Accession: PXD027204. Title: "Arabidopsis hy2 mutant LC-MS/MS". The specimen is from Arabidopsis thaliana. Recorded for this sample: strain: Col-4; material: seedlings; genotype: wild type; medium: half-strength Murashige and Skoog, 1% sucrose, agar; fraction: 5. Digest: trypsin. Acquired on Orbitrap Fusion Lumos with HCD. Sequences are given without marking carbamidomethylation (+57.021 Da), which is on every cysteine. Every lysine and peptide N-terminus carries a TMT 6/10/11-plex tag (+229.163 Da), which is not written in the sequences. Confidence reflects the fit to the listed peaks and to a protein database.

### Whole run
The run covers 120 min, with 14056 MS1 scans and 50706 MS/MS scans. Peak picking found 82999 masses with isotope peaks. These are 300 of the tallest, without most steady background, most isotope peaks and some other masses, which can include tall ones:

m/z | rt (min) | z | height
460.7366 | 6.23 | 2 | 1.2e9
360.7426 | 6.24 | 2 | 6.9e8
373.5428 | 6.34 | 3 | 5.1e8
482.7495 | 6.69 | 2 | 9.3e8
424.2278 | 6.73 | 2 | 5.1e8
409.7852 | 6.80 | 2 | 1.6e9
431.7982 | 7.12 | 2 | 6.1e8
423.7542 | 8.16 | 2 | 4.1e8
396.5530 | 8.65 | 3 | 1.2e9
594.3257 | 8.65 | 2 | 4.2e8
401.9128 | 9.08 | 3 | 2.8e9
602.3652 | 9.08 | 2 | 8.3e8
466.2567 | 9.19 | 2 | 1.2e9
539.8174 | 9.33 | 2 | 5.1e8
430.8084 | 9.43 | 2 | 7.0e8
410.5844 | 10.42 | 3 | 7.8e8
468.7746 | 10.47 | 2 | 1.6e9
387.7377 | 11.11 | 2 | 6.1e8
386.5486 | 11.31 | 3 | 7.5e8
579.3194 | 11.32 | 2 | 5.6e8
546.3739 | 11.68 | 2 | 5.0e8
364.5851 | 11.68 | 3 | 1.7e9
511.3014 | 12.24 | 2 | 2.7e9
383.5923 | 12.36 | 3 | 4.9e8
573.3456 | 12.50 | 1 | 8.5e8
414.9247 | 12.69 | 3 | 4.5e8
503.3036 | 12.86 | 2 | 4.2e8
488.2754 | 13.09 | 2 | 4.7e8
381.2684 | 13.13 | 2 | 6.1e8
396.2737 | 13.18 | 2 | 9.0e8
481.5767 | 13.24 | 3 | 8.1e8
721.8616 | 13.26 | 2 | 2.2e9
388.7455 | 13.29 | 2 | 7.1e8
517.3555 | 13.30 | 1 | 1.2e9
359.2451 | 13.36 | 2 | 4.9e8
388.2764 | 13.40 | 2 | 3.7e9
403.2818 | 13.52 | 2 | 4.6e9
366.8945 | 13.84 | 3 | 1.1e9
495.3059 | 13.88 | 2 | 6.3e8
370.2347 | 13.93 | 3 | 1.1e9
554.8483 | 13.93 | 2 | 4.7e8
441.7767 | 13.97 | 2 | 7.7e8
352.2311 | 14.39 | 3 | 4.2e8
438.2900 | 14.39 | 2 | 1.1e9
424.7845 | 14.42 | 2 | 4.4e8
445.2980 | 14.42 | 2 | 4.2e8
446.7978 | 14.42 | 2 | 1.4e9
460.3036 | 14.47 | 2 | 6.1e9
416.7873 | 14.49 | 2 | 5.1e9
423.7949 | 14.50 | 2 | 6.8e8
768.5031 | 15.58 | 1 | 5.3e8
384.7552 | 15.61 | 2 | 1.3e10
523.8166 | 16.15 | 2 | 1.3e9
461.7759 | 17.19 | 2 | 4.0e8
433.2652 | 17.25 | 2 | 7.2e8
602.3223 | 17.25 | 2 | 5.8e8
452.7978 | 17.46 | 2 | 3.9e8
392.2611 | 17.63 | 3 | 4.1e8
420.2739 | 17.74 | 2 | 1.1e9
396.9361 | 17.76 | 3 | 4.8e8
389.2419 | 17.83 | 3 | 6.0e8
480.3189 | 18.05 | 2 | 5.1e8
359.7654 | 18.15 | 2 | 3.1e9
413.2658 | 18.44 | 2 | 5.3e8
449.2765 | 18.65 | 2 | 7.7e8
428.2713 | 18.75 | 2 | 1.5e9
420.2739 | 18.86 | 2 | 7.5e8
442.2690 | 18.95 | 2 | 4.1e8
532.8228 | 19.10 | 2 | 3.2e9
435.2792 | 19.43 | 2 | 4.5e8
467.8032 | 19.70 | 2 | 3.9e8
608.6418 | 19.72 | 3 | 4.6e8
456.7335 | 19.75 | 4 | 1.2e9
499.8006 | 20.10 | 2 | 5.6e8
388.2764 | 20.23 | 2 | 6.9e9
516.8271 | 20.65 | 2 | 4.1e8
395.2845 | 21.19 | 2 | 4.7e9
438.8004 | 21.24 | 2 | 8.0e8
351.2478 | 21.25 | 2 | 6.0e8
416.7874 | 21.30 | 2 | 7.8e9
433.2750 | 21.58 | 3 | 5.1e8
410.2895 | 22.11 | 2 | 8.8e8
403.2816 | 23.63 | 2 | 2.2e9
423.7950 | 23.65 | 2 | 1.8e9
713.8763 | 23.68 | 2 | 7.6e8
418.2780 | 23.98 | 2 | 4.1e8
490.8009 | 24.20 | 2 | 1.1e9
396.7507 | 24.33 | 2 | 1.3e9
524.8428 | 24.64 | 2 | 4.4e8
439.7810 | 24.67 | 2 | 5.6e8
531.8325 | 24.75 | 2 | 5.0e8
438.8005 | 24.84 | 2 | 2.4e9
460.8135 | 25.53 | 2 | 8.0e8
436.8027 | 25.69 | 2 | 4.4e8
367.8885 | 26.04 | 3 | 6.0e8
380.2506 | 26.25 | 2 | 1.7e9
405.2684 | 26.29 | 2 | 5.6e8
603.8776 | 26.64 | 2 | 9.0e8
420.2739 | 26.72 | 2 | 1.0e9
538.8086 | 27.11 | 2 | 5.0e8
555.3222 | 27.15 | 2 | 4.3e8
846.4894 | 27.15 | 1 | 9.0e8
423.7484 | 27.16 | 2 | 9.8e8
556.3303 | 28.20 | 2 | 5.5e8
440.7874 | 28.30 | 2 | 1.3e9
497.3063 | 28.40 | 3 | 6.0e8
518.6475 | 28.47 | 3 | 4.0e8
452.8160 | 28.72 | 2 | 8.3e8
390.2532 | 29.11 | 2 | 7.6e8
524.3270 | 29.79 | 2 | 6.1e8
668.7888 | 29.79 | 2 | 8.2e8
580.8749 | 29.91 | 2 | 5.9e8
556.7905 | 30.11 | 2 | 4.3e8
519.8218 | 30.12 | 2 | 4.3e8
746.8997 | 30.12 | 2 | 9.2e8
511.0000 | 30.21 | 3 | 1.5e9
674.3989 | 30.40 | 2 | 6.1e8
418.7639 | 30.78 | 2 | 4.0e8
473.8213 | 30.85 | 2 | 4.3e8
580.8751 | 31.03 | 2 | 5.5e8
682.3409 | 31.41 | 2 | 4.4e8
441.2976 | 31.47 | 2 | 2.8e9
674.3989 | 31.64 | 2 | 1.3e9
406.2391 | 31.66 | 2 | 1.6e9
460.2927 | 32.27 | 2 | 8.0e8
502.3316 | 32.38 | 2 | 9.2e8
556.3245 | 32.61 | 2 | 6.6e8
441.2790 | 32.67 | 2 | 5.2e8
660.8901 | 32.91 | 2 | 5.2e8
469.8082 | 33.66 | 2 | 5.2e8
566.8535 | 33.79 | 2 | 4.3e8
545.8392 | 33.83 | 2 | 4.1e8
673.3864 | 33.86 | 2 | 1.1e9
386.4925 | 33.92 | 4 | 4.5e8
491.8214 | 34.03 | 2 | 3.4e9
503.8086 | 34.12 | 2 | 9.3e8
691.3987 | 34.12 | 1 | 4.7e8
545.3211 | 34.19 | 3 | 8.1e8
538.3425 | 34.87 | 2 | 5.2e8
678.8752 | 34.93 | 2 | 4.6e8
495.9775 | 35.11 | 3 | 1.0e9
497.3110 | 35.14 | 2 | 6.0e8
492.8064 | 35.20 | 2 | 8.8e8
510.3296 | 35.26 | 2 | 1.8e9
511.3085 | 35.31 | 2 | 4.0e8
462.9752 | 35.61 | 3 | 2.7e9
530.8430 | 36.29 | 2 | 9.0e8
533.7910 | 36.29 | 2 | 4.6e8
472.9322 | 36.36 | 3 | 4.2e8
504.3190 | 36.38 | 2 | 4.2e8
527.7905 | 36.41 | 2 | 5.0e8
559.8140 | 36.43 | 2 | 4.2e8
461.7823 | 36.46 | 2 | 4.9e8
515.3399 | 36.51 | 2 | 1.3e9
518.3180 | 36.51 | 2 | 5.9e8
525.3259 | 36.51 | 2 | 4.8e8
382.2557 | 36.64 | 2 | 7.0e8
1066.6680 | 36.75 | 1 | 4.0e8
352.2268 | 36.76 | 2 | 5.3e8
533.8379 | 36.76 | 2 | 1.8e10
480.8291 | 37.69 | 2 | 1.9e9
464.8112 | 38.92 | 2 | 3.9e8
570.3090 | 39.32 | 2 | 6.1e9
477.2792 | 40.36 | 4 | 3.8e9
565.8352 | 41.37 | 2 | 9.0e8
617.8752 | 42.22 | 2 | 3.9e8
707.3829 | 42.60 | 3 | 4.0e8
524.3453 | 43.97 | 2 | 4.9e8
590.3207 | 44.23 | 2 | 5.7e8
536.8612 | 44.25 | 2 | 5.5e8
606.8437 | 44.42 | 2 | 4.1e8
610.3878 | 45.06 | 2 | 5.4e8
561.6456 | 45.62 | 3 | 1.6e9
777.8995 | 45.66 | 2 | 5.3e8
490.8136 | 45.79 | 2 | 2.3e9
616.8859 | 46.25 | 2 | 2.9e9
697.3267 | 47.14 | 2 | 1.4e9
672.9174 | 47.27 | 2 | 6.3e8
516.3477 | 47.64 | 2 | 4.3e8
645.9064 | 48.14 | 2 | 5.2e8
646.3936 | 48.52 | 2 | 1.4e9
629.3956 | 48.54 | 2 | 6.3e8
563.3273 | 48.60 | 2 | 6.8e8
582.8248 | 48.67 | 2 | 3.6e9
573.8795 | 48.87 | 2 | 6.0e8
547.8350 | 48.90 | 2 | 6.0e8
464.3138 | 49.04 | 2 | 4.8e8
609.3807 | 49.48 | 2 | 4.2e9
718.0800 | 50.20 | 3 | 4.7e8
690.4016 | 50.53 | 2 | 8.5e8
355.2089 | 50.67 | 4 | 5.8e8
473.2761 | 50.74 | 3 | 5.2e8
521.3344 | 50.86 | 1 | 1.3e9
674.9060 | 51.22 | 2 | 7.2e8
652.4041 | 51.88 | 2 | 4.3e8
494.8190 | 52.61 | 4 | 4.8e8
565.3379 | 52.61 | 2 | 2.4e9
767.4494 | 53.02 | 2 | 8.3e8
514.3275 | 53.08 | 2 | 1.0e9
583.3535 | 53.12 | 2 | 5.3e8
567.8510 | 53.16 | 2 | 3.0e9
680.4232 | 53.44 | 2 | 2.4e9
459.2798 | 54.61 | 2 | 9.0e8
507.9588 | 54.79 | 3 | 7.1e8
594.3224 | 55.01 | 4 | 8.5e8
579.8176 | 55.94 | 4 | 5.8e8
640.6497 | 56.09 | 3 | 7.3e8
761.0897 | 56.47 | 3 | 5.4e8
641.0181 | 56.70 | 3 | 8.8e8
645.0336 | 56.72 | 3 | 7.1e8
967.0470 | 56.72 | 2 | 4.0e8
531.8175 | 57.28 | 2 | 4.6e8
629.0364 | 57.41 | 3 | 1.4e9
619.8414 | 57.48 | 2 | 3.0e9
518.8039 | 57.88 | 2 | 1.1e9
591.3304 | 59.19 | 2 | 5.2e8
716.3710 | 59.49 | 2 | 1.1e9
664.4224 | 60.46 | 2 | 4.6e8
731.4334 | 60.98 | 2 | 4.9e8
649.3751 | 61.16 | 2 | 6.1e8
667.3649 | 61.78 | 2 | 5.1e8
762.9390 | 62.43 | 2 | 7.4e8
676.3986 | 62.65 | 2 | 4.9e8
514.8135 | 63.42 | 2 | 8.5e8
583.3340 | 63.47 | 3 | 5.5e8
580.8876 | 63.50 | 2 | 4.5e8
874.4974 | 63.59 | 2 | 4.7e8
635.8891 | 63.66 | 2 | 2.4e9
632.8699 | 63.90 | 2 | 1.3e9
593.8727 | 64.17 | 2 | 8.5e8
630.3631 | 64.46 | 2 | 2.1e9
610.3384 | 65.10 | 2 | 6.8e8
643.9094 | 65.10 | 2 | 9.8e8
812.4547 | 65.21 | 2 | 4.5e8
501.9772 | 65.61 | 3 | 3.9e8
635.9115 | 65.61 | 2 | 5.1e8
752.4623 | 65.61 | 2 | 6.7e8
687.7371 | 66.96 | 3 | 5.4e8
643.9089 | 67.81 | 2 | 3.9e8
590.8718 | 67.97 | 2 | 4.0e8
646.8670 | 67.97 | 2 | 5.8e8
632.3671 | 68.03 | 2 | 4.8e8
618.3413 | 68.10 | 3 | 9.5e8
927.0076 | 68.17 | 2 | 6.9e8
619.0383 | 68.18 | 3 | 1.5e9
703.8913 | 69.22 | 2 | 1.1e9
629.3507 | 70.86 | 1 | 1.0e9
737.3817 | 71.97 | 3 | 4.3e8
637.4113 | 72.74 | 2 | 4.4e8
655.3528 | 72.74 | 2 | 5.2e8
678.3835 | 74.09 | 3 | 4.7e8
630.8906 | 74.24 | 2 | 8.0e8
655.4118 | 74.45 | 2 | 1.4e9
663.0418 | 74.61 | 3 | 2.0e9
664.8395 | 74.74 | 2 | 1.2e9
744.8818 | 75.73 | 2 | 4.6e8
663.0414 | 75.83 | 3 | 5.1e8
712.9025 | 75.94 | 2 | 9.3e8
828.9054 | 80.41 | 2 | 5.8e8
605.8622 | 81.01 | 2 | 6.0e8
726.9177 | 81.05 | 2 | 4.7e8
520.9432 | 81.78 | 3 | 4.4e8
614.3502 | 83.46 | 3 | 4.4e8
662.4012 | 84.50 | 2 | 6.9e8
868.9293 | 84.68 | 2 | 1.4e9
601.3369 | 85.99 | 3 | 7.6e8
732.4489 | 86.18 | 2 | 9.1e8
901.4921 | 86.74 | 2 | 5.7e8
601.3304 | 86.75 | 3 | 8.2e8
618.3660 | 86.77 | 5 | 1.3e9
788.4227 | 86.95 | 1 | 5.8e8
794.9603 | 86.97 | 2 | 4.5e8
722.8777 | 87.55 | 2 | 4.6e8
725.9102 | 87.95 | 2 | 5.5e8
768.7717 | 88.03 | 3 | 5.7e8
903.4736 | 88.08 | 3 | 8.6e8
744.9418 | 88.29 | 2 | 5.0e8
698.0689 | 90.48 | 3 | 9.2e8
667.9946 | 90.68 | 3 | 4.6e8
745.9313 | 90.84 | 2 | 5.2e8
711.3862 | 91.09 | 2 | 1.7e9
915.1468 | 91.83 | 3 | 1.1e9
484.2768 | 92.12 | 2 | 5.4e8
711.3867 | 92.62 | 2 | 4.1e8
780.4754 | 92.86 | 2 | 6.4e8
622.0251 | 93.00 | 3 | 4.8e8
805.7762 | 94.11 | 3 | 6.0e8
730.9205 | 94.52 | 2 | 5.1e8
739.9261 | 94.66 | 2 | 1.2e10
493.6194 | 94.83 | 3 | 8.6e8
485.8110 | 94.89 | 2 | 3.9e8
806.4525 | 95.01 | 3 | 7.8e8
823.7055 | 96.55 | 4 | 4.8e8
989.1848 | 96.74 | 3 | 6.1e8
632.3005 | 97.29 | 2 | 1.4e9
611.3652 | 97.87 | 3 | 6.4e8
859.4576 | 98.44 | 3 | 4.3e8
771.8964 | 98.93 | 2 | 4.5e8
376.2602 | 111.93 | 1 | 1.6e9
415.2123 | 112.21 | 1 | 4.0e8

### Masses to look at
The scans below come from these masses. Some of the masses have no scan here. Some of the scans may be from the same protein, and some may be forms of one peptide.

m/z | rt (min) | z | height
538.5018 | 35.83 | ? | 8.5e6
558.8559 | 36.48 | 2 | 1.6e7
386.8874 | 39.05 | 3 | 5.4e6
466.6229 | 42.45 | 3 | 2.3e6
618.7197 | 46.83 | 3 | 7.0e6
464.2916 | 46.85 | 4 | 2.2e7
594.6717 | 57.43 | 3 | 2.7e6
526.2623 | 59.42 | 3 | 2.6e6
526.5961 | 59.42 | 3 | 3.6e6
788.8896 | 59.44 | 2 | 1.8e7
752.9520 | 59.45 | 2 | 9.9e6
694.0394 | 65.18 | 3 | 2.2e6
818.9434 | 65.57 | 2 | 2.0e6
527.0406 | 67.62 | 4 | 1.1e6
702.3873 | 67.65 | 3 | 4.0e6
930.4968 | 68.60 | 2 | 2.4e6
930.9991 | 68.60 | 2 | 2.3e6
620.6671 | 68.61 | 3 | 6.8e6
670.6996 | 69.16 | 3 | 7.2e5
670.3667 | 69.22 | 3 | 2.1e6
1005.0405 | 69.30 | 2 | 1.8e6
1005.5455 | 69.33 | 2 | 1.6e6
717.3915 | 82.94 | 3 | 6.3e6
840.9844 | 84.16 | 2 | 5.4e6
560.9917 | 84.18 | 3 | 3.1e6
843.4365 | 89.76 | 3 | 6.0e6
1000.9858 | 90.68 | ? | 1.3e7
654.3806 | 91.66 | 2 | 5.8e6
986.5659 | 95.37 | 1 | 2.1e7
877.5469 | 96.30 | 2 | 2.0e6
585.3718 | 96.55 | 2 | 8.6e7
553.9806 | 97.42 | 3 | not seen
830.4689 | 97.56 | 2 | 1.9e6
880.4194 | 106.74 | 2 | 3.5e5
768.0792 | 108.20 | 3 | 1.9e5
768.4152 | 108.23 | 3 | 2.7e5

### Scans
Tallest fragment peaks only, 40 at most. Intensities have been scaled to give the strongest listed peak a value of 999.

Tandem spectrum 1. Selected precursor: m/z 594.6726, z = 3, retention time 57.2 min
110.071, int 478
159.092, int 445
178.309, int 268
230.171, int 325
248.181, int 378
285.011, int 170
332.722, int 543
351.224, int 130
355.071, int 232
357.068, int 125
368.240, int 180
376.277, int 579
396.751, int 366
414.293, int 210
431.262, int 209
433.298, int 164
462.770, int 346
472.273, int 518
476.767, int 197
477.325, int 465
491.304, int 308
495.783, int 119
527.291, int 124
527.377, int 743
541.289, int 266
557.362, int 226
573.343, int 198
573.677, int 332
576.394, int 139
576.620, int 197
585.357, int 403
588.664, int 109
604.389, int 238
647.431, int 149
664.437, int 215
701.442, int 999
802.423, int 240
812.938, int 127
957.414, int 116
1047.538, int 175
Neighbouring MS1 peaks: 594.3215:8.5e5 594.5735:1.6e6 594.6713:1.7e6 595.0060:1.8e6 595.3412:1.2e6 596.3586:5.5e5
Fragment matches:
H immonium	110.071
intact tag	230.171
b4^2	332.722
y4^2	351.224
b5^2	368.240
y1	376.277
b6^2	396.751
b2	414.293
b7^2	476.767
y2	491.304
b3	527.377
b8^2	541.289
p-H2O^3	588.664
y3	604.389
b4	664.437
y4	701.442
y7	1047.538
ID: LALHAGCEPLDK
How sure: 0.99

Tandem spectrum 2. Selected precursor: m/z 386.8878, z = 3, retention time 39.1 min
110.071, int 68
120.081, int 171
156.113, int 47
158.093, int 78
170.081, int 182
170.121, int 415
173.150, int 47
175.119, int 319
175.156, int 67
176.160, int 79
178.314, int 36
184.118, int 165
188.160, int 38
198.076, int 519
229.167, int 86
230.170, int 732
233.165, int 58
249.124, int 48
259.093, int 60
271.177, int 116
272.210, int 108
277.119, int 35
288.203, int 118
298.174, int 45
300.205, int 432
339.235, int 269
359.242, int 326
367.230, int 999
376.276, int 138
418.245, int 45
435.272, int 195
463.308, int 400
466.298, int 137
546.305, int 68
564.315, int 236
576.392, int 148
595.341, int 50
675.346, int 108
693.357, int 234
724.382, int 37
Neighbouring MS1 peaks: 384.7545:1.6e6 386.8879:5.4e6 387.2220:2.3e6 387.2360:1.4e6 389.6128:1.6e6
Fragment matches:
H immonium	110.071
F immonium	120.081
y1-NH3	158.093
y1	175.119
b1^2	184.118
intact tag	230.170
internal EF-CO	249.124
internal EE	259.093
y2-NH3	271.177
internal EF	277.119
y2	288.203
b3^2	298.174
a1	339.235
b1	367.230
y3-NH3	418.245
y3	435.272
b2	466.298
y4-H2O	546.305
y4	564.315
b3	595.341
y5-H2O	675.346
y5	693.357
b4	724.382
ID: HVEEFLR
How sure: 0.99

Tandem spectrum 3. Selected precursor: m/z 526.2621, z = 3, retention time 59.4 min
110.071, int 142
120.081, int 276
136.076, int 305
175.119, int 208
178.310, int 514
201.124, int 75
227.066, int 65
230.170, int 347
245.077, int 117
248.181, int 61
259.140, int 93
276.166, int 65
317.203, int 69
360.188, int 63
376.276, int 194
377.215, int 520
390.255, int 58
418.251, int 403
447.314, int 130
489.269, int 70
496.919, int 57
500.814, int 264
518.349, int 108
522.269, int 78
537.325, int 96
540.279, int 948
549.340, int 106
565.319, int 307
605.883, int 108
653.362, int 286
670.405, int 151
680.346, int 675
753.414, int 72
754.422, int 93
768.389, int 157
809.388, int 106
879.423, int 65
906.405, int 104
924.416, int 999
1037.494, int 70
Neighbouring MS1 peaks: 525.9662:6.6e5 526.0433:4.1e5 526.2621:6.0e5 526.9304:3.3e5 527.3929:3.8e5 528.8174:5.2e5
Fragment matches:
F immonium	120.081
Y immonium	136.076
y1	175.119
internal DE-H2O	227.066
intact tag	230.170
internal DE	245.077
y2-NH3	259.140
y2	276.166
b1	317.203
y3-NH3	360.188
y3	377.215
a2	390.255
b2	418.251
y4-H2O	522.269
a3	537.325
y4	540.279
b3	565.319
y5	653.362
b4	680.346
y6	768.389
b5	809.388
y7-H2O	879.423
b6-H2O	906.405
b6	924.416
b7	1037.494
ID: STFDEDLYTTR
How sure: 0.99

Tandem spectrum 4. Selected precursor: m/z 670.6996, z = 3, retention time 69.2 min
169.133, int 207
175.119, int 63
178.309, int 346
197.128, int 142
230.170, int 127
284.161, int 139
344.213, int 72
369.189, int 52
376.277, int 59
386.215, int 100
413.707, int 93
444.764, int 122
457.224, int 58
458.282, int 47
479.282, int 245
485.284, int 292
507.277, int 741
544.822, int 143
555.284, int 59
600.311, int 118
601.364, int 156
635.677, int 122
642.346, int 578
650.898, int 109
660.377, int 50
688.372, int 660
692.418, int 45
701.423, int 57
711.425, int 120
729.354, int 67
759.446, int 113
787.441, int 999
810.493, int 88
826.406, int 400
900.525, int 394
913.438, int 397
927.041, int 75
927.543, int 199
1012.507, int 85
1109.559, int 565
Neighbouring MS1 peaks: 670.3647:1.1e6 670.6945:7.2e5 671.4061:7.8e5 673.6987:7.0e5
Fragment matches:
internal PV-CO	169.133
y1	175.119
internal PV	197.128
intact tag	230.170
internal PVS	284.161
y3-NH3	369.189
y3	386.215
y7^2	413.707
y8^2	457.224
b2	458.282
y4	485.284
y10^2	555.284
y5	600.311
a4	660.377
b4	688.372
y6	729.354
a5	759.446
b5	787.441
y7	826.406
b6	900.525
y8	913.438
y9	1012.507
y10	1109.559
ID: VETEVIPVSPEDVPNR as its M+1 isotope
How sure: 0.99

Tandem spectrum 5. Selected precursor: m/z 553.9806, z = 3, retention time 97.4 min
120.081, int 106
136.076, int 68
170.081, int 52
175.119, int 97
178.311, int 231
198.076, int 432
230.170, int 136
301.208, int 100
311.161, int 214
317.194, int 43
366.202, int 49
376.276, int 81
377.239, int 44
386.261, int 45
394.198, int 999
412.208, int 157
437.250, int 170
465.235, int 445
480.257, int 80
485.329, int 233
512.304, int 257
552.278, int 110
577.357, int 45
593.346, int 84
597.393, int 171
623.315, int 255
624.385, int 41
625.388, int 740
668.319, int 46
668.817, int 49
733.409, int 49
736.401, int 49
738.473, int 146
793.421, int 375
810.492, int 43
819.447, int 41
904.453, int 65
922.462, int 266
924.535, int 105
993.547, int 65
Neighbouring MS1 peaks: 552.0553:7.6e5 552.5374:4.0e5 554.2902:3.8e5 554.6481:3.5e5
Fragment matches:
Y immonium	136.076
y1	175.119
intact tag	230.170
b1	301.208
y3	437.250
b4	512.304
y4	552.278
a5	597.393
y5	623.315
b5	625.388
y6	736.401
b6	738.473
y7	793.421
y8-H2O	904.453
y8	922.462
b8	924.535
ID: APGGLIEGIADYVR
How sure: 0.99

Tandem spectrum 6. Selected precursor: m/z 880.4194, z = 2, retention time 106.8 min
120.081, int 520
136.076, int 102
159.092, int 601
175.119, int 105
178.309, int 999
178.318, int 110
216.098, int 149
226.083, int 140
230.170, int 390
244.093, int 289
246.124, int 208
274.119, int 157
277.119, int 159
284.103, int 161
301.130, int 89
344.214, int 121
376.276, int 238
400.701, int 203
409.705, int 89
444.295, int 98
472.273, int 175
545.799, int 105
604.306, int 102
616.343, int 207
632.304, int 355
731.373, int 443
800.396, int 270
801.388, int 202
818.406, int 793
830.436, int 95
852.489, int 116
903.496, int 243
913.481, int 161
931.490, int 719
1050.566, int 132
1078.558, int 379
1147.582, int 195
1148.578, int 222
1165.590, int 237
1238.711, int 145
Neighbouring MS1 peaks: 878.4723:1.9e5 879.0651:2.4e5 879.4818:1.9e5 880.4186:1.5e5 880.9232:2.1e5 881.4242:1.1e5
Fragment matches:
F immonium	120.081
W immonium	159.092
internal NE-CO	216.098
internal NE-H2O	226.083
intact tag	230.170
internal NE	244.093
internal SW-CO	246.124
internal SW	274.119
y2-H2O	277.119
internal WN	301.130
b1	344.214
b2	472.273
a3	604.306
b3	632.304
b4	731.373
b5-H2O	800.396
b5	818.406
a6	903.496
b6-H2O	913.481
b6	931.490
a7	1050.566
b7	1078.558
b8-H2O	1147.582
b8-H2O isotope	1148.578
b8	1165.590
ID: NQCVSLFSWNEF
How sure: 0.99

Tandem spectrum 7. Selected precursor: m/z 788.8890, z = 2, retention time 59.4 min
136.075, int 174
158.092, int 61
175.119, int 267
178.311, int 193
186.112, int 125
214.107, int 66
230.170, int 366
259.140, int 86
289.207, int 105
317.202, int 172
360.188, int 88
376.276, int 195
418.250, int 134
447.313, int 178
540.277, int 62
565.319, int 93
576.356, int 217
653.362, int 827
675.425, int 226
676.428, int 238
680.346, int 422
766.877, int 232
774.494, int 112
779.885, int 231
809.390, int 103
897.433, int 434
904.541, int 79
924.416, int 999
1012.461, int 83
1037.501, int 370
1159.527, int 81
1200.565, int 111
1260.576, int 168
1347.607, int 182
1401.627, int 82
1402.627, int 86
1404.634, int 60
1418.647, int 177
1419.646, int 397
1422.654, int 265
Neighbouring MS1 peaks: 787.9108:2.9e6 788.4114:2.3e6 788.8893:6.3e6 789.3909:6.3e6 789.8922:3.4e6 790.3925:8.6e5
The same neutral mass as scan 3, in a different charge state and at about the same time. Recurring here: scan 3's b3, b4, b5, b6, b7, y1, y4 and y5.
Fragment matches:
Y immonium	136.075
y1-NH3	158.092
y1	175.119
intact tag	230.170
y2-NH3	259.140
a1	289.207
b1	317.202
y3-NH3	360.188
b2	418.250
y4	540.277
b3	565.319
y5	653.362
b4	680.346
p-H2O^2	779.885
b5	809.390
y7	897.433
b6	924.416
y8	1012.461
b7	1037.501
y9	1159.527
b8	1200.565
y10	1260.576
ID: STFDEDLYTTR
How sure: 0.99

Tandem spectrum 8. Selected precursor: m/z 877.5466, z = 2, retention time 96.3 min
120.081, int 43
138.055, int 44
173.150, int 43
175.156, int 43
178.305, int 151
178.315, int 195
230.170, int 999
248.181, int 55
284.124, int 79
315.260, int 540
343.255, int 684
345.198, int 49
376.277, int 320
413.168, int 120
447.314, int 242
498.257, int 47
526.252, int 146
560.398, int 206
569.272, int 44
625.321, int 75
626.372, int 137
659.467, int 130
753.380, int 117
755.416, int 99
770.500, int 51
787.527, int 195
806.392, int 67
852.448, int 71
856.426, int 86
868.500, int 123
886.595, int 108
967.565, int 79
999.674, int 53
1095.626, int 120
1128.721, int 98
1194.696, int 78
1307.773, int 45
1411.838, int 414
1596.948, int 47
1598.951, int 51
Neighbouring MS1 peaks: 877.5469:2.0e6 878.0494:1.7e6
Fragment matches:
intact tag	230.170
internal PAD	284.124
a1	315.260
b1	343.255
y1	376.277
internal PADE	413.168
y2	447.314
internal PADEL	526.252
y3	560.398
internal PADELV	625.321
b4	626.372
y4	659.467
b5	755.416
y5-NH3	770.500
y5	787.527
b6	868.500
y6	886.595
b7	967.565
y7	999.674
b8	1095.626
y8	1128.721
b9	1194.696
b10	1307.773
y11	1411.838
ID: IPADELVQVIAK
How sure: 0.99

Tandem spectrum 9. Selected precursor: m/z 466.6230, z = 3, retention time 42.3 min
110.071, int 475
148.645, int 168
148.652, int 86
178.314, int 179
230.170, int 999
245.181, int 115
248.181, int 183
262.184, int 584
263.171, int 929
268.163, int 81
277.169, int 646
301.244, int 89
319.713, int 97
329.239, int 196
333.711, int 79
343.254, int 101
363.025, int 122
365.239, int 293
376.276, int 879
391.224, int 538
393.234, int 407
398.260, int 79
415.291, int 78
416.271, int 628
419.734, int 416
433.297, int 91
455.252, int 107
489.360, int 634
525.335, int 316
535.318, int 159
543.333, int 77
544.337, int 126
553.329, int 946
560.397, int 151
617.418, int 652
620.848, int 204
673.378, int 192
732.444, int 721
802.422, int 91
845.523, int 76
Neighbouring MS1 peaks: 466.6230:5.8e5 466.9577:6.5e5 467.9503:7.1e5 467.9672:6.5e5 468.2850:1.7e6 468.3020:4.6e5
Fragment matches:
H immonium	110.071
intact tag	230.170
y2^2	245.181
b3-H2O^2	268.163
b3^2	277.169
a1	301.244
b1	329.239
b4^2	333.711
y1	376.276
b5^2	391.224
b2-H2O	398.260
b2	416.271
b6^2	419.734
b7^2	455.252
y2	489.360
a3	525.335
y8^2	535.318
b3	553.329
y3	560.397
y4	617.418
y5	732.444
y6	845.523
ID: VSHLDGALK
How sure: 0.99

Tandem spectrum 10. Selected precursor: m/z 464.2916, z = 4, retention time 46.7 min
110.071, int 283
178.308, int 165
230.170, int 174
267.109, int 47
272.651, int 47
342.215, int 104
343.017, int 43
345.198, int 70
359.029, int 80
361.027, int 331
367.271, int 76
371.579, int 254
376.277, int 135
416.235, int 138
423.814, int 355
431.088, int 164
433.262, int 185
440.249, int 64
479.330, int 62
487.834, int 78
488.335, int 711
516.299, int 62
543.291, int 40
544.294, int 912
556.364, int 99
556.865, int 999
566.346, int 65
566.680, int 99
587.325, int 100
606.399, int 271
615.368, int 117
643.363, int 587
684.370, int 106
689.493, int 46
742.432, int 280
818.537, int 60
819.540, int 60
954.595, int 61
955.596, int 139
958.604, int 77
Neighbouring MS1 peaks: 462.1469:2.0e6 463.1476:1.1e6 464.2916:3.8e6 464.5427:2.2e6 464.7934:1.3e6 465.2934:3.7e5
Fragment matches:
H immonium	110.071
intact tag	230.170
internal HE	267.109
b1	345.198
y2^2	367.271
y5^3	371.579
y1	376.277
b2	416.235
y3^2	423.814
b6^2	440.249
y4-H2O^2	479.330
y4^2	488.335
a3	516.299
b3	544.294
y5^2	556.865
y6^2	606.399
a4	615.368
b4	643.363
b5	742.432
ID: DAQVVHELKK
How sure: 0.99

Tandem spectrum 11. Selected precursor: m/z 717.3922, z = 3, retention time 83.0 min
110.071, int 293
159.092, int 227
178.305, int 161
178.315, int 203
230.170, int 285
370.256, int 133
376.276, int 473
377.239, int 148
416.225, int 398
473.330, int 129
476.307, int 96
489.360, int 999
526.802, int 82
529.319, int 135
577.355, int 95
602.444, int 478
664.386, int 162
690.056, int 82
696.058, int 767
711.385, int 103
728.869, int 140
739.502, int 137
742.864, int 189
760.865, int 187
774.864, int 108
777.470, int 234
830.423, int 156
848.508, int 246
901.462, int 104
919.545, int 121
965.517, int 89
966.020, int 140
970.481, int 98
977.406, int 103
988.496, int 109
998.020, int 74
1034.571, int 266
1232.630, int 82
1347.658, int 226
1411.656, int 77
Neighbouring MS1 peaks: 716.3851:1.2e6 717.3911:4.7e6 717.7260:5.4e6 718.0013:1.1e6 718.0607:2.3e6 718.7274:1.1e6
Fragment matches:
H immonium	110.071
intact tag	230.170
y4^2	370.256
y1	376.276
b1	377.239
b2	476.307
y2	489.360
b3	577.355
y3	602.444
b4	664.386
p-CH4SO^3	696.058
p-H2O^3	711.385
y4	739.502
b12^2	774.864
b5	777.470
b6	848.508
b7	919.545
b8	1034.571
b10-CH4SO	1232.630
b11-CH4SO	1347.658
b11	1411.656
ID: FVTSLAADM[Oxidation]DDHILK
How sure: 0.99

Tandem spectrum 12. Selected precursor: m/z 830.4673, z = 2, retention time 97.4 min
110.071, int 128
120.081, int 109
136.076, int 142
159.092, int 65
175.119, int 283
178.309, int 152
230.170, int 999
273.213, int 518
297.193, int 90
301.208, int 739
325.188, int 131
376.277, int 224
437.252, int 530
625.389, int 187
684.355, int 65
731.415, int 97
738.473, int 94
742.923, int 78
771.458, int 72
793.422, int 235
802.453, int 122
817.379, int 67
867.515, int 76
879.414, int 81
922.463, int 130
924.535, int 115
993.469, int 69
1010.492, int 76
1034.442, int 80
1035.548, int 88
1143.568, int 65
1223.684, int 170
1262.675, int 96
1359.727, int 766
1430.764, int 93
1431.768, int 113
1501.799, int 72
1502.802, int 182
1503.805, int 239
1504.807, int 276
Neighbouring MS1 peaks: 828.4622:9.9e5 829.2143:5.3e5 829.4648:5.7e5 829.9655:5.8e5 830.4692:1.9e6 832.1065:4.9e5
The same neutral mass as scan 5, in a different charge state and at about the same time. Recurring here: that scan's b1, b5, b6, b8, y1, y3, y7 and y8.
Fragment matches:
Y immonium	136.076
y1	175.119
intact tag	230.170
a1	273.213
b1	301.208
internal PGGL	325.188
y3	437.252
b5	625.389
b6	738.473
y7	793.422
b7	867.515
y8	922.463
b8	924.535
y9	1035.548
b11	1223.684
y12	1262.675
y13	1359.727
ID: APGGLIEGIADYVR
How sure: 0.99

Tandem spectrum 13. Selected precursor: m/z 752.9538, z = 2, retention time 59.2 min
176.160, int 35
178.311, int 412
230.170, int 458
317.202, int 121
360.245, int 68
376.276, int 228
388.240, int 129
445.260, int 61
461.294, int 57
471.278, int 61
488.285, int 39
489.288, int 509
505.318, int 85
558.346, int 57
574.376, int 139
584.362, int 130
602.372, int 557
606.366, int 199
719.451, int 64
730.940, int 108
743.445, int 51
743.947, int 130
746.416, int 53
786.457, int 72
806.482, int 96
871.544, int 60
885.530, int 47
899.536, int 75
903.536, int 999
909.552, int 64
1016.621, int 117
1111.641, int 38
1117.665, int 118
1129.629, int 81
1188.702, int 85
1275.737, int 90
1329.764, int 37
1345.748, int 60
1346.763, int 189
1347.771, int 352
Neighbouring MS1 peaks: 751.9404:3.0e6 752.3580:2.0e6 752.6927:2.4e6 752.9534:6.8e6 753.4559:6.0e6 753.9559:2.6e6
Fragment matches:
intact tag	230.170
b1	317.202
a2	360.245
y1	376.276
b2	388.240
a3	461.294
b3-H2O	471.278
b3	489.288
y2	505.318
a4	574.376
b4-H2O	584.362
b4	602.372
y3	606.366
y4	719.451
p-H2O^2	743.947
b6	786.457
y5	806.482
a7	871.544
y6-H2O	885.530
b7	899.536
y6	903.536
y7	1016.621
y8	1117.665
b9	1129.629
y9	1188.702
ID: SATLPSITEK
How sure: 0.99

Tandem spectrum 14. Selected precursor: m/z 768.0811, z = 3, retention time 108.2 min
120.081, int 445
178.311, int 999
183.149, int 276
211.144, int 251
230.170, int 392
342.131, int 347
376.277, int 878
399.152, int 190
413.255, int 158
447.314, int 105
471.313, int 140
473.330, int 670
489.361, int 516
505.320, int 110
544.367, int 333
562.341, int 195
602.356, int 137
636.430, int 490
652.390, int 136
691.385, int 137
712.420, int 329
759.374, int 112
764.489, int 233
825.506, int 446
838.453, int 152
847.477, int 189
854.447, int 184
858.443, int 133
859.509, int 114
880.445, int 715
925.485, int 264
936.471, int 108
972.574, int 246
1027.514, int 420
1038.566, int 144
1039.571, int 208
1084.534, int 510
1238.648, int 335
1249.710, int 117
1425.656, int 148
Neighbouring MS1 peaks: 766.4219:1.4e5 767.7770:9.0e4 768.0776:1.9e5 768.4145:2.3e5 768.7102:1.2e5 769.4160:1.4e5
Fragment matches:
F immonium	120.081
intact tag	230.170
internal PED	342.131
y1	376.277
internal GPED	399.152
b2	471.313
y2	489.361
b3	602.356
y3	636.430
y4	764.489
b5	880.445
b6	1027.514
b7	1084.534
b10	1425.656
ID: LQMYDFGPEDLQFLK
How sure: 0.99
Likely interfering peptide: NAPSIIFIDEIDSIAPK/3 at m/z 767.78, with y2 473.330, y3 544.367, b5 712.420, b6 825.506, y6 859.509, b7 972.574

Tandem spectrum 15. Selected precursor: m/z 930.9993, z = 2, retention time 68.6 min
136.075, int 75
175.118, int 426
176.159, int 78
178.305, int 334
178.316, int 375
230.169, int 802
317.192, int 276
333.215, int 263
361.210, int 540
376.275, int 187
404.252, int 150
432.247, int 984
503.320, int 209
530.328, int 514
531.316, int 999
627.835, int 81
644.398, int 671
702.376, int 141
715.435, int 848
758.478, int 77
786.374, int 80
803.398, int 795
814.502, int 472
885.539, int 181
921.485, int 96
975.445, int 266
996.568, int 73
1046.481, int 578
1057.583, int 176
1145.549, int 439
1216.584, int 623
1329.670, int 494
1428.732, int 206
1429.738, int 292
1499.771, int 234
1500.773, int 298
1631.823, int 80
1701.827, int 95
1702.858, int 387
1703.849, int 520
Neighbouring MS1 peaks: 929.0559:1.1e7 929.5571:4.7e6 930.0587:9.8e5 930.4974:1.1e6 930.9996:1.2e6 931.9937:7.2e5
Fragment matches:
y1	175.118
intact tag	230.169
y3	317.192
a1	333.215
b1	361.210
a2	404.252
b2	432.247
a3	503.320
b3	531.316
b4	644.398
b5	715.435
y8-NH3	786.374
y8	803.398
b6	814.502
b7	885.539
p-H2O^2	921.485
y10	975.445
y11	1046.481
b9	1057.583
y12	1145.549
y13	1216.584
y14	1329.670
y15	1428.732
y15 isotope	1429.738
y16	1499.771
y16 isotope	1500.773
ID: MAVLAVAGDQSAAEAAR as its M+1 isotope
How sure: 0.99

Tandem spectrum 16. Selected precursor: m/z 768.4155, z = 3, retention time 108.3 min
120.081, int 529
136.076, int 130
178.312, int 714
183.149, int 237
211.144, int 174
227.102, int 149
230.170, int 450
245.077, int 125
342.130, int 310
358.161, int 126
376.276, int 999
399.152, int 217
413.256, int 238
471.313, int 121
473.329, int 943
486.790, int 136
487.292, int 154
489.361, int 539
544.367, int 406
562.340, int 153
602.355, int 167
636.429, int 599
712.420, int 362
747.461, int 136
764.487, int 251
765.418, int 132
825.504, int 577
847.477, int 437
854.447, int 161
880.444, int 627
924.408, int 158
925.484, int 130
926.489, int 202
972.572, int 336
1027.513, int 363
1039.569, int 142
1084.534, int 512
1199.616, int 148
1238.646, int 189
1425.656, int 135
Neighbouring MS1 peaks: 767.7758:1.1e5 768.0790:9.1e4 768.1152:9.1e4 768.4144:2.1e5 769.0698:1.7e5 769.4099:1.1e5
Fragment matches:
F immonium	120.081
Y immonium	136.076
internal PE	227.102
intact tag	230.170
internal ED	245.077
internal PED	342.130
internal EDL	358.161
y1	376.276
internal GPED	399.152
b2	471.313
y2	489.361
b3	602.355
y3	636.429
y4-NH3	747.461
y4	764.487
b4	765.418
b5	880.444
b6	1027.513
b7	1084.534
b10	1425.656
ID: LQMYDFGPEDLQFLK as its M+1 isotope
How sure: 0.99

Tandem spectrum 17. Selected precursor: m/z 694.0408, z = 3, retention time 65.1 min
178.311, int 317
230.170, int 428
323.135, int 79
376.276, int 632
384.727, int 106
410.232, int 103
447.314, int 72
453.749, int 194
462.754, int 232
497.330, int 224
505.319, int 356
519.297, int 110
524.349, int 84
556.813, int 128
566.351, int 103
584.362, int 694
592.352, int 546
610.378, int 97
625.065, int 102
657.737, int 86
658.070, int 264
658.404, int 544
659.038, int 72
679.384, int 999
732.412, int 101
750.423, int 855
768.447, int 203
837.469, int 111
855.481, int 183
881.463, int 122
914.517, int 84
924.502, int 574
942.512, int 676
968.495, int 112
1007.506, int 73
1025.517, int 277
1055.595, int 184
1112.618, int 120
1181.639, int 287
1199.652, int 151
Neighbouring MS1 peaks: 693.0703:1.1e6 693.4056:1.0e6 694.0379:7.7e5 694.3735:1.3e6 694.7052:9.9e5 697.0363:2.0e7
Fragment matches:
intact tag	230.170
y1	376.276
b3	497.330
y2	505.319
b4-H2O	566.351
b4	584.362
y3	592.352
y4	679.384
y5-H2O	732.412
y5	750.423
b6	768.447
b7-H2O	837.469
b7	855.481
y6	881.463
a8	914.517
b8-H2O	924.502
b8	942.512
y7	968.495
y8-H2O	1007.506
y8	1025.517
b9	1055.595
b10	1112.618
b11-H2O	1181.639
b11	1199.652
ID: PGLSPSSSIGSMASSEK
How sure: 0.99

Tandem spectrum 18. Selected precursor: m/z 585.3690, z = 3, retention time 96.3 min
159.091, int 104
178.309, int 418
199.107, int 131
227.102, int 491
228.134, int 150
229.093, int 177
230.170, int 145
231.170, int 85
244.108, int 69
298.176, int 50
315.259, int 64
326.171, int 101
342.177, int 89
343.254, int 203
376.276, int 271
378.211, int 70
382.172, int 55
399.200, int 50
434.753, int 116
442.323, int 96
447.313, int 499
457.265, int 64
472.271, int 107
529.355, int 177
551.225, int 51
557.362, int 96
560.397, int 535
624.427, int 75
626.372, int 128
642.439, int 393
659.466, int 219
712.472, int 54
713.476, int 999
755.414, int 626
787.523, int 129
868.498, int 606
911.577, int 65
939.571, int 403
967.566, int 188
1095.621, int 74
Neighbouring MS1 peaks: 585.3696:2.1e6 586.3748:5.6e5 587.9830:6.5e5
Same neutral mass as scan 8, at another charge and at about the same time. Recurring here: scan 8's b6, b7, b8, y1, y2, y3, y4 and y5.
Fragment matches:
internal VQ	228.134
intact tag	230.170
a1	315.259
b1	343.254
y1	376.276
y2	447.313
y3	560.397
b4	626.372
y4-NH3	642.439
y4	659.466
b5	755.414
y5	787.523
b6	868.498
b7	967.566
b8	1095.621
ID: IPADELVQVIAK
How sure: 0.99
Likely interfering peptide: IVSLAPEVL/2 at m/z 585.37, with y2 231.170, b2 442.323, y4 457.265, b3 529.355, b5 713.476, b7 939.571

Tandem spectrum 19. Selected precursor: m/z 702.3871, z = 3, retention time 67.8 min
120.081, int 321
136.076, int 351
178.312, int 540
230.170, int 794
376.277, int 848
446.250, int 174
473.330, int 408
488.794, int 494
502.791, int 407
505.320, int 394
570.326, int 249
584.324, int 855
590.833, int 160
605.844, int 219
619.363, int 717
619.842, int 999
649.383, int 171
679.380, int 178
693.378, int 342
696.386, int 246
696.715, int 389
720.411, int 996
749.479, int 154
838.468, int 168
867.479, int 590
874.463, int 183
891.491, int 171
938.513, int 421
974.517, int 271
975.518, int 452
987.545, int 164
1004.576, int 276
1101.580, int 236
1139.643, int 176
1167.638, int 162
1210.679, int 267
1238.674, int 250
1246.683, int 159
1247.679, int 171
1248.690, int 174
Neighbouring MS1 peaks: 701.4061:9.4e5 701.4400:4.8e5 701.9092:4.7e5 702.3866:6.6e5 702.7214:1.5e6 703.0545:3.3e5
Fragment matches:
F immonium	120.081
Y immonium	136.076
intact tag	230.170
y1	376.277
b6^2	446.250
b7^2	502.791
y2	505.320
b8^2	584.324
y3	619.363
b9^2	619.842
b10^2	693.378
p-H2O^3	696.386
p-NH3^3	696.715
y4	720.411
y5	867.479
b6-NH3	874.463
b6	891.491
y6	938.513
b7-NH3	987.545
b7	1004.576
y7	1101.580
a8	1139.643
b8	1167.638
a9	1210.679
b9	1238.674
ID: YRPSGTIYAFTNEK
How sure: 0.99

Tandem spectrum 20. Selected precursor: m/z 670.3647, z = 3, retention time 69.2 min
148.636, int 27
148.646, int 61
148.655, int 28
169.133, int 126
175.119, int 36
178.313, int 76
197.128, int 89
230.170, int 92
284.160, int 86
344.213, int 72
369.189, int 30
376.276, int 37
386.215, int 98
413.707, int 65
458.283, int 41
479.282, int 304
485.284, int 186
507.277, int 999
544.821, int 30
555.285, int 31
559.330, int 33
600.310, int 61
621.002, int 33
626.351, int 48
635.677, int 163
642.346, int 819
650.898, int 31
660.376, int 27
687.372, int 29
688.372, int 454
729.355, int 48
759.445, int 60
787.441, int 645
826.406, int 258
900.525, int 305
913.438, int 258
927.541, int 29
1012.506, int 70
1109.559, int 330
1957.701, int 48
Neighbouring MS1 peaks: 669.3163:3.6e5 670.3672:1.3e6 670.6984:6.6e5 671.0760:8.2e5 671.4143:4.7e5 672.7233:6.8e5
Fragment matches:
internal PV-CO	169.133
y1	175.119
internal PV	197.128
intact tag	230.170
internal PVS	284.160
y3-NH3	369.189
y3	386.215
y7^2	413.707
b2	458.283
y4	485.284
y10^2	555.285
b3	559.330
y5	600.310
a4	660.376
b4	688.372
y6	729.355
a5	759.445
b5	787.441
y7	826.406
b6	900.525
y8	913.438
y9	1012.506
y10	1109.559
ID: VETEVIPVSPEDVPNR
How sure: 0.99

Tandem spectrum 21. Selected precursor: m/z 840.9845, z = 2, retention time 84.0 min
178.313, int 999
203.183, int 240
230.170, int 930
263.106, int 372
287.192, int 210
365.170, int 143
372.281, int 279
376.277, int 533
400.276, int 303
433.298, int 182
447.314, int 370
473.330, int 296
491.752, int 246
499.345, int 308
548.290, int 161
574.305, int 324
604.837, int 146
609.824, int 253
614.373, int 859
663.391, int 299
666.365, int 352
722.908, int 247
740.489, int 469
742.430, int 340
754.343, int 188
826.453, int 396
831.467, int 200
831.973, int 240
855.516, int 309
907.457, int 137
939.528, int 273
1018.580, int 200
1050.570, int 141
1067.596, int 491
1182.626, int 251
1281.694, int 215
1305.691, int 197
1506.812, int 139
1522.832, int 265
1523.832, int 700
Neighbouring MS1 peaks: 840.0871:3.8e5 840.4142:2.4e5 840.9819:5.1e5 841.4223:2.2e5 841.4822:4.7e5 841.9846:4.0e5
Fragment matches:
intact tag	230.170
b1	287.192
a2	372.281
y1	376.277
b2	400.276
y2	447.314
b3	499.345
b4	614.373
y4	663.391
b5	742.430
y5	826.453
p-H2O^2	831.973
b6	855.516
b7	1018.580
y7-NH3	1050.570
y7	1067.596
y8	1182.626
y9	1281.694
b10	1305.691
ID: GIVDQLYSEAK
How sure: 0.99

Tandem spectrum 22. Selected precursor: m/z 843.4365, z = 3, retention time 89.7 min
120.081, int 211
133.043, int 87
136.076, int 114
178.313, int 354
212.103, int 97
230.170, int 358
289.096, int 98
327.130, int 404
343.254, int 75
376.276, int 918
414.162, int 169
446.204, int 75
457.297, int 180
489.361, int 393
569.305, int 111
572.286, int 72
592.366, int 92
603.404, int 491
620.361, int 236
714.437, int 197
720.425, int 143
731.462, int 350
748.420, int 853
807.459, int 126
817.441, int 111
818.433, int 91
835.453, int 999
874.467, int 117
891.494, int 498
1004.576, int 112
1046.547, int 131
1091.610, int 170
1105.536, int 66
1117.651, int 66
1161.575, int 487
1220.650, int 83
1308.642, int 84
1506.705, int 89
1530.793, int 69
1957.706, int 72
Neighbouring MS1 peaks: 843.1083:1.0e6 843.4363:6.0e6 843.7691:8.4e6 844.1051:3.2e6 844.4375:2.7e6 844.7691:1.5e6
Fragment matches:
F immonium	120.081
C(cam) immonium	133.043
Y immonium	136.076
internal PN	212.103
intact tag	230.170
internal CQ	289.096
internal PND	327.130
b1	343.254
y1	376.276
internal SPND	414.162
b2	457.297
y2	489.361
a3	592.366
y3	603.404
b3	620.361
y4-NH3	714.437
a4	720.425
y4	731.462
b4	748.420
a5	807.459
b5-H2O	817.441
b5-NH3	818.433
b5	835.453
y5-NH3	874.467
y5	891.494
y6	1004.576
b7	1046.547
y7	1091.610
b8	1161.575
y8	1220.650
b9	1308.642
b11-H2O	1506.705
ID: LNYQSPNDFESLCQNLK
How sure: 0.99

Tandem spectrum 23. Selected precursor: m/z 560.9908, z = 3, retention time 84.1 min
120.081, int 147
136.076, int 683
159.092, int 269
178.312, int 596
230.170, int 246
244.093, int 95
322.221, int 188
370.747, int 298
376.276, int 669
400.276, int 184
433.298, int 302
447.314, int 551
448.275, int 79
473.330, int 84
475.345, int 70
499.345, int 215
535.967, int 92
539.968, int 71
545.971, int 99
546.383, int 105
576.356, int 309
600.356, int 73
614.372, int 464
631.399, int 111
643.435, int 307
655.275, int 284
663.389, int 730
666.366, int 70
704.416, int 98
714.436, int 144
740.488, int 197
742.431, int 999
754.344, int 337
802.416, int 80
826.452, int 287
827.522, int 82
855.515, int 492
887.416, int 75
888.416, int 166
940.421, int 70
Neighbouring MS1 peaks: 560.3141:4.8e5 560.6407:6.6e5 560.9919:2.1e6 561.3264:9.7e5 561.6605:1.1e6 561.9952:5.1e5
Same neutral mass as scan 21, in a different charge state and at about the same time. Recurring here: scan 21's b3, b4, b5, b6, y1, y2, y4 and y5.
Fragment matches:
Y immonium	136.076
intact tag	230.170
internal DQ	244.093
y1	376.276
b2	400.276
y2	447.314
b3	499.345
y3	576.356
b4	614.372
y4	663.389
a5	714.436
b5	742.431
y5	826.452
a6	827.522
b6	855.515
ID: GIVDQLYSEAK
How sure: 0.99

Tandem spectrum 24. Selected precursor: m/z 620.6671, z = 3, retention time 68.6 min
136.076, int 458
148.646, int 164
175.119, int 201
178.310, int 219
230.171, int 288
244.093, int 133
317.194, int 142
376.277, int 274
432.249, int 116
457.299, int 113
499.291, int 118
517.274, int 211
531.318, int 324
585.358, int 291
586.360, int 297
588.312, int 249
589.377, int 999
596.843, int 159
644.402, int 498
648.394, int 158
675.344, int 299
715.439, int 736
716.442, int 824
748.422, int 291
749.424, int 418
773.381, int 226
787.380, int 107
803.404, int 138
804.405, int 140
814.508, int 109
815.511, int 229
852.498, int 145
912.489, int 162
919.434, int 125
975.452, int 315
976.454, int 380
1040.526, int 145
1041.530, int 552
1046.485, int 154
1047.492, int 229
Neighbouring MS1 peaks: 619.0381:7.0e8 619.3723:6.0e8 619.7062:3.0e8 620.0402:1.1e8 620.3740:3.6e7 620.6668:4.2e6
Fragment matches:
y1	175.119
intact tag	230.171
internal AGD	244.093
y3	317.194
b2	432.249
y5	517.274
b3	531.318
y6	588.312
b4	644.402
y7	675.344
b5	715.439
y8	803.404
y8 isotope	804.405
b6	814.508
y10	975.452
y10 isotope	976.454
y11	1046.485
ID: MAVLAVAGDQSAAEAAR
How sure: 0.99

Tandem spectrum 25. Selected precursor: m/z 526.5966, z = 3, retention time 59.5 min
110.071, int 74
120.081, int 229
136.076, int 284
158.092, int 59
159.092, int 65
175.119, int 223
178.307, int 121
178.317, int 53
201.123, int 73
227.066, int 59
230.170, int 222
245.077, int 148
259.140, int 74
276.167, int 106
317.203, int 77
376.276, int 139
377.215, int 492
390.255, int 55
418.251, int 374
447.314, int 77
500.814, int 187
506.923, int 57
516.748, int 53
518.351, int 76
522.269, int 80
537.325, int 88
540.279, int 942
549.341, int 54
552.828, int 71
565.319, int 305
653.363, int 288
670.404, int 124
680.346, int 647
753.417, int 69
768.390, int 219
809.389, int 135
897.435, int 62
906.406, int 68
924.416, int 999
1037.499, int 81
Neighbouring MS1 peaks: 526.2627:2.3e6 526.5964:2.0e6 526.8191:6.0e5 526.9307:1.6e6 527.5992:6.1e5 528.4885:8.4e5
Fragment matches:
F immonium	120.081
Y immonium	136.076
y1-NH3	158.092
y1	175.119
internal DE-H2O	227.066
intact tag	230.170
internal DE	245.077
y2-NH3	259.140
y2	276.167
b1	317.203
y3	377.215
a2	390.255
b2	418.251
y4-H2O	522.269
a3	537.325
y4	540.279
b3	565.319
y5	653.363
b4	680.346
y6	768.390
b5	809.389
y7	897.435
b6-H2O	906.406
b6	924.416
b7	1037.499
ID: STFDEDLYTTR as its M+1 isotope
How sure: 0.99

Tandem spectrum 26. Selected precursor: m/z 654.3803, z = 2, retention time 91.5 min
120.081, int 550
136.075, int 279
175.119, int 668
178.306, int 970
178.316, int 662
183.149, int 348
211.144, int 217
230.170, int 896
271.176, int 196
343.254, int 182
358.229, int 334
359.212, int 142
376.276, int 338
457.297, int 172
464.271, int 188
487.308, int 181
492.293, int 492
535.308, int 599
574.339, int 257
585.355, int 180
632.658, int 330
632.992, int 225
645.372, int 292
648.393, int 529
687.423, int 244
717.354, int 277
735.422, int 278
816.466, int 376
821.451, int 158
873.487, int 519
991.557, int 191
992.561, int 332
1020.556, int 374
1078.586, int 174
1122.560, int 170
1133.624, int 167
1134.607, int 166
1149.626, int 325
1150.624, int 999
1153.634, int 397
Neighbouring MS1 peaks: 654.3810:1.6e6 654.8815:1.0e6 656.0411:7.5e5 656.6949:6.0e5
Fragment matches:
F immonium	120.081
y1	175.119
intact tag	230.170
y2-NH3	271.176
b3	487.308
y4	492.293
b4	574.339
p-H2O^2	645.372
b5	687.423
b6	816.466
y7	821.451
b7	873.487
y9	991.557
a8	992.561
b8	1020.556
ID: SGLSLEGFLR
How sure: 0.99

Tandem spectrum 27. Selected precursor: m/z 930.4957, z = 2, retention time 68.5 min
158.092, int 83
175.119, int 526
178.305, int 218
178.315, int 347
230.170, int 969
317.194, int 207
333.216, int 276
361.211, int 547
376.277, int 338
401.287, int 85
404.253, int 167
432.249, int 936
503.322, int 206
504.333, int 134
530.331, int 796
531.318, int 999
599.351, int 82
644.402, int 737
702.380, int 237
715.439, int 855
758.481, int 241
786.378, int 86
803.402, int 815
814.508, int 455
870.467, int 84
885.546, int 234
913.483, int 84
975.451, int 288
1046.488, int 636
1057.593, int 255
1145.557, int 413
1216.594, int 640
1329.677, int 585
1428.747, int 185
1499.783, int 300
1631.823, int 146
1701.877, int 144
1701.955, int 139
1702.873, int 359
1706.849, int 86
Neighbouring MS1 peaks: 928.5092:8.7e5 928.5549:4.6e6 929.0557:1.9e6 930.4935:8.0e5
The same neutral mass as scan 24, in a different charge state and at about the same time. The peaks in common include scan 24's b4, b5, b6, y1, y3, y8, y10 and y11.
Fragment matches:
y1-NH3	158.092
y1	175.119
intact tag	230.170
y3	317.194
a1	333.216
b1	361.211
a2	404.253
b2	432.249
a3	503.322
b3	531.318
b4	644.402
b5	715.439
y8-NH3	786.378
y8	803.402
b6	814.508
b7	885.546
y10	975.451
y11	1046.488
b9	1057.593
y12	1145.557
y13	1216.594
y14	1329.677
y15	1428.747
y16	1499.783
ID: MAVLAVAGDQSAAEAAR
How sure: 0.99

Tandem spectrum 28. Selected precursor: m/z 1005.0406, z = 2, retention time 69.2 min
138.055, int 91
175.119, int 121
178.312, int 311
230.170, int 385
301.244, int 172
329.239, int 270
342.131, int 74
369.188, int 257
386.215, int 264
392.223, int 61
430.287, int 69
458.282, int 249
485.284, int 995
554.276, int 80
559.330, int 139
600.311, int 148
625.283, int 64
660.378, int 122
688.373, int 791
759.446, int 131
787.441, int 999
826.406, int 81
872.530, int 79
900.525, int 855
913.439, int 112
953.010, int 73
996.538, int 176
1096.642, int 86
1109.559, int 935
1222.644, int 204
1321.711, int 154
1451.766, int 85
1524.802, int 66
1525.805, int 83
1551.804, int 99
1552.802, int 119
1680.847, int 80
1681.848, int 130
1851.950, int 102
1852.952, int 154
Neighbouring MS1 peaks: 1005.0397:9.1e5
Same neutral mass as scan 20, in a different charge state and at about the same time. Recurring here: scan 20's b6, y1, y3, y4, y5, y7, y8 and y10.
Fragment matches:
y1	175.119
intact tag	230.170
a1	301.244
b1	329.239
internal PED	342.131
y3-NH3	369.188
y3	386.215
a2	430.287
b2	458.282
y4	485.284
b3	559.330
y5	600.311
internal PVSPED	625.283
a4	660.378
b4	688.373
a5	759.446
b5	787.441
y7	826.406
a6	872.530
b6	900.525
y8	913.439
p-NH3^2	996.538
b8	1096.642
y10	1109.559
y11	1222.644
y12	1321.711
b12	1524.802
b12 isotope	1525.805
y14	1551.804
y14 isotope	1552.802
y15	1680.847
y15 isotope	1681.848
ID: VETEVIPVSPEDVPNR
How sure: 0.99

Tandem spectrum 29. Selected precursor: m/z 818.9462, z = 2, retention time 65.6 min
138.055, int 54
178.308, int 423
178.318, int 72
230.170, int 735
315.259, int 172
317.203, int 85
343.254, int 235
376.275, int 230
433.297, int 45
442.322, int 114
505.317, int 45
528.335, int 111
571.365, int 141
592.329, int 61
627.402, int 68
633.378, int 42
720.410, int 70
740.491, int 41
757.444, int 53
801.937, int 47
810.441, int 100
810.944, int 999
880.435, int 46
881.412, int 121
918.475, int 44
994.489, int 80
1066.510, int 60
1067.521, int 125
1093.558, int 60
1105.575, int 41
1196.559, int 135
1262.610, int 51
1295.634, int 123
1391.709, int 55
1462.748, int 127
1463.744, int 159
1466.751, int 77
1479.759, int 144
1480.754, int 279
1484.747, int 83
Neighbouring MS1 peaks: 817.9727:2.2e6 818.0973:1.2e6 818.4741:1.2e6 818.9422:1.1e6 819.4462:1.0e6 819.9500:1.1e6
Fragment matches:
intact tag	230.170
a1	315.259
b1	343.254
y1	376.275
b2	442.322
y2	505.317
b3	571.365
y3	633.378
y4	720.410
b4	757.444
y5	880.435
y6	1066.510
ID: IVEWCSQEK
How sure: 0.98

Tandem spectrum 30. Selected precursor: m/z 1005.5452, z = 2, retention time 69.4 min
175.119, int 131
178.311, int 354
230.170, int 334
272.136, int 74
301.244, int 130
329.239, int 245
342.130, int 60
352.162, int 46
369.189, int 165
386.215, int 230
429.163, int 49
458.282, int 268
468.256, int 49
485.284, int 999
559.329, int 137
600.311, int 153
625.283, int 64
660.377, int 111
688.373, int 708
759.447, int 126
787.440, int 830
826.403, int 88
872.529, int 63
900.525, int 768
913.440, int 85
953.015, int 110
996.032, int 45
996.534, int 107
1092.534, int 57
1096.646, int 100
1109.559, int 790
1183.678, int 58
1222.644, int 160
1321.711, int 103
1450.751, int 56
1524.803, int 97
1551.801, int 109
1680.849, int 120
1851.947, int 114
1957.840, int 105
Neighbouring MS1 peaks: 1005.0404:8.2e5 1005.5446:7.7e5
Fragment matches:
y1	175.119
intact tag	230.170
y2-NH3	272.136
a1	301.244
b1	329.239
internal PED	342.130
y3-NH3	369.189
y3	386.215
internal SPED	429.163
b2	458.282
y4-NH3	468.256
y4	485.284
b3	559.329
y5	600.311
internal PVSPED	625.283
a4	660.377
b4	688.373
a5	759.447
b5	787.440
y7	826.403
a6	872.529
b6	900.525
y8	913.440
p-H2O^2	996.032
p-NH3^2	996.534
y10-NH3	1092.534
b8	1096.646
y10	1109.559
b9	1183.678
y11	1222.644
y12	1321.711
y13	1450.751
b12	1524.803
y14	1551.801
y15	1680.849
ID: VETEVIPVSPEDVPNR as its M+1 isotope
How sure: 0.99

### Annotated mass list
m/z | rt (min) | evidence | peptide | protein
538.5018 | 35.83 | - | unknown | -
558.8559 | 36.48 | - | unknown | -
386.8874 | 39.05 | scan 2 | HVEEFLR | LACS2
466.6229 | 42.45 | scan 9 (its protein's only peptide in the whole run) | VSHLDGALK | FPP1 (or a close relative) (rests on one peptide)
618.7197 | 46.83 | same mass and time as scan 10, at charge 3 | DAQVVHELKK | PKP2
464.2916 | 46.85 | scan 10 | DAQVVHELKK | PKP2
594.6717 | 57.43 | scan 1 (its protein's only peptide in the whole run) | LALHAGCEPLDK | Microtubule-associated futsch-like protein (A0A5S9YGE5) (rests on one peptide)
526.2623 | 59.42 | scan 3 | STFDEDLYTTR | CID4
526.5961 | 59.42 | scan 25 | STFDEDLYTTR as its M+1 isotope | CID4
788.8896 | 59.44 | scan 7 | STFDEDLYTTR | CID4
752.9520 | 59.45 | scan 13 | SATLPSITEK | PKP2
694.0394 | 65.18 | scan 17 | PGLSPSSSIGSMASSEK | CID4
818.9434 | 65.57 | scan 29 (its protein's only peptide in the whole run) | IVEWCSQEK | UGT84A2 (rests on one peptide)
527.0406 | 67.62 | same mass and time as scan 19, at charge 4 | YRPSGTIYAFTNEK | PKP2
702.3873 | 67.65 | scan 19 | YRPSGTIYAFTNEK | PKP2
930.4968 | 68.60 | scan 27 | MAVLAVAGDQSAAEAAR | JMJ30
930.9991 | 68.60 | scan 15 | MAVLAVAGDQSAAEAAR as its M+1 isotope | JMJ30
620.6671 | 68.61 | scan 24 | MAVLAVAGDQSAAEAAR | JMJ30
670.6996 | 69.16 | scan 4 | VETEVIPVSPEDVPNR as its M+1 isotope | PKP2
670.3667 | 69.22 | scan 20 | VETEVIPVSPEDVPNR | PKP2
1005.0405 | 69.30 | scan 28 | VETEVIPVSPEDVPNR | PKP2
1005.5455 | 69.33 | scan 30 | VETEVIPVSPEDVPNR as its M+1 isotope | PKP2
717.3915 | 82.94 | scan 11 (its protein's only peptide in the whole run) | FVTSLAADM[Oxidation]DDHILK | hypothetical protein (A0A178W9B3) (rests on one peptide)
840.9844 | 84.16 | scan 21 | GIVDQLYSEAK | LACS2
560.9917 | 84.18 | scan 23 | GIVDQLYSEAK | LACS2
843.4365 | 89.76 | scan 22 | LNYQSPNDFESLCQNLK | LACS2
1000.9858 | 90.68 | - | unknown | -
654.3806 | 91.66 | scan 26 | SGLSLEGFLR | JMJ30
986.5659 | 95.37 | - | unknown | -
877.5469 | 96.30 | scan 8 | IPADELVQVIAK | CID4 (or a close relative)
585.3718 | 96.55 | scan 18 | IPADELVQVIAK | CID4 (or a close relative)
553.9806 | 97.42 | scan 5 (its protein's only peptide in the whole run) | APGGLIEGIADYVR | At2g15220/F15A23.4 (Q9SKL6) (rests on one peptide)
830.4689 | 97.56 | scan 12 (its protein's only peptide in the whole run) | APGGLIEGIADYVR | At2g15220/F15A23.4 (Q9SKL6) (rests on one peptide)
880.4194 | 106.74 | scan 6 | NQCVSLFSWNEF | LACS2
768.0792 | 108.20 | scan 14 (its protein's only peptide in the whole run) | LQMYDFGPEDLQFLK | Chitinase domain-containing protein 1 (A0A7G2EV69) (rests on one peptide)
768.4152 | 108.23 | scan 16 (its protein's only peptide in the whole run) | LQMYDFGPEDLQFLK as its M+1 isotope | Chitinase domain-containing protein 1 (A0A7G2EV69) (rests on one peptide)

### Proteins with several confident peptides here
- Scans 2, 6, 21, 22 and 23: 4 peptides of Long chain acyl-CoA synthetase 2 (LACS2, Q9XIA9). These scans cover residues 195-206, 401-407, 577-593 and 651-661 of its 665 residues.
- Scans 3, 7, 8, 17, 18 and 25: 3 peptides of Polyadenylate-binding protein-interacting protein 4 (CID4, Q94AM9). These scans cover residues 119-130, 210-220 and 448-464 of its 595 residues. 1 of the peptides could also come from a close relative.
- Scans 4, 10, 13, 19, 20, 28 and 30: 4 peptides of Plastidial pyruvate kinase 2 (PKP2, Q9FLW9). These scans cover residues 67-82, 270-279, 302-311 and 496-509 of its 579 residues.
- Scans 15, 24, 26 and 27: 2 peptides of Lysine-specific demethylase JMJ30 (JMJ30, Q8RWR1). These scans cover residues 44-60 and 192-201 of its 429 residues.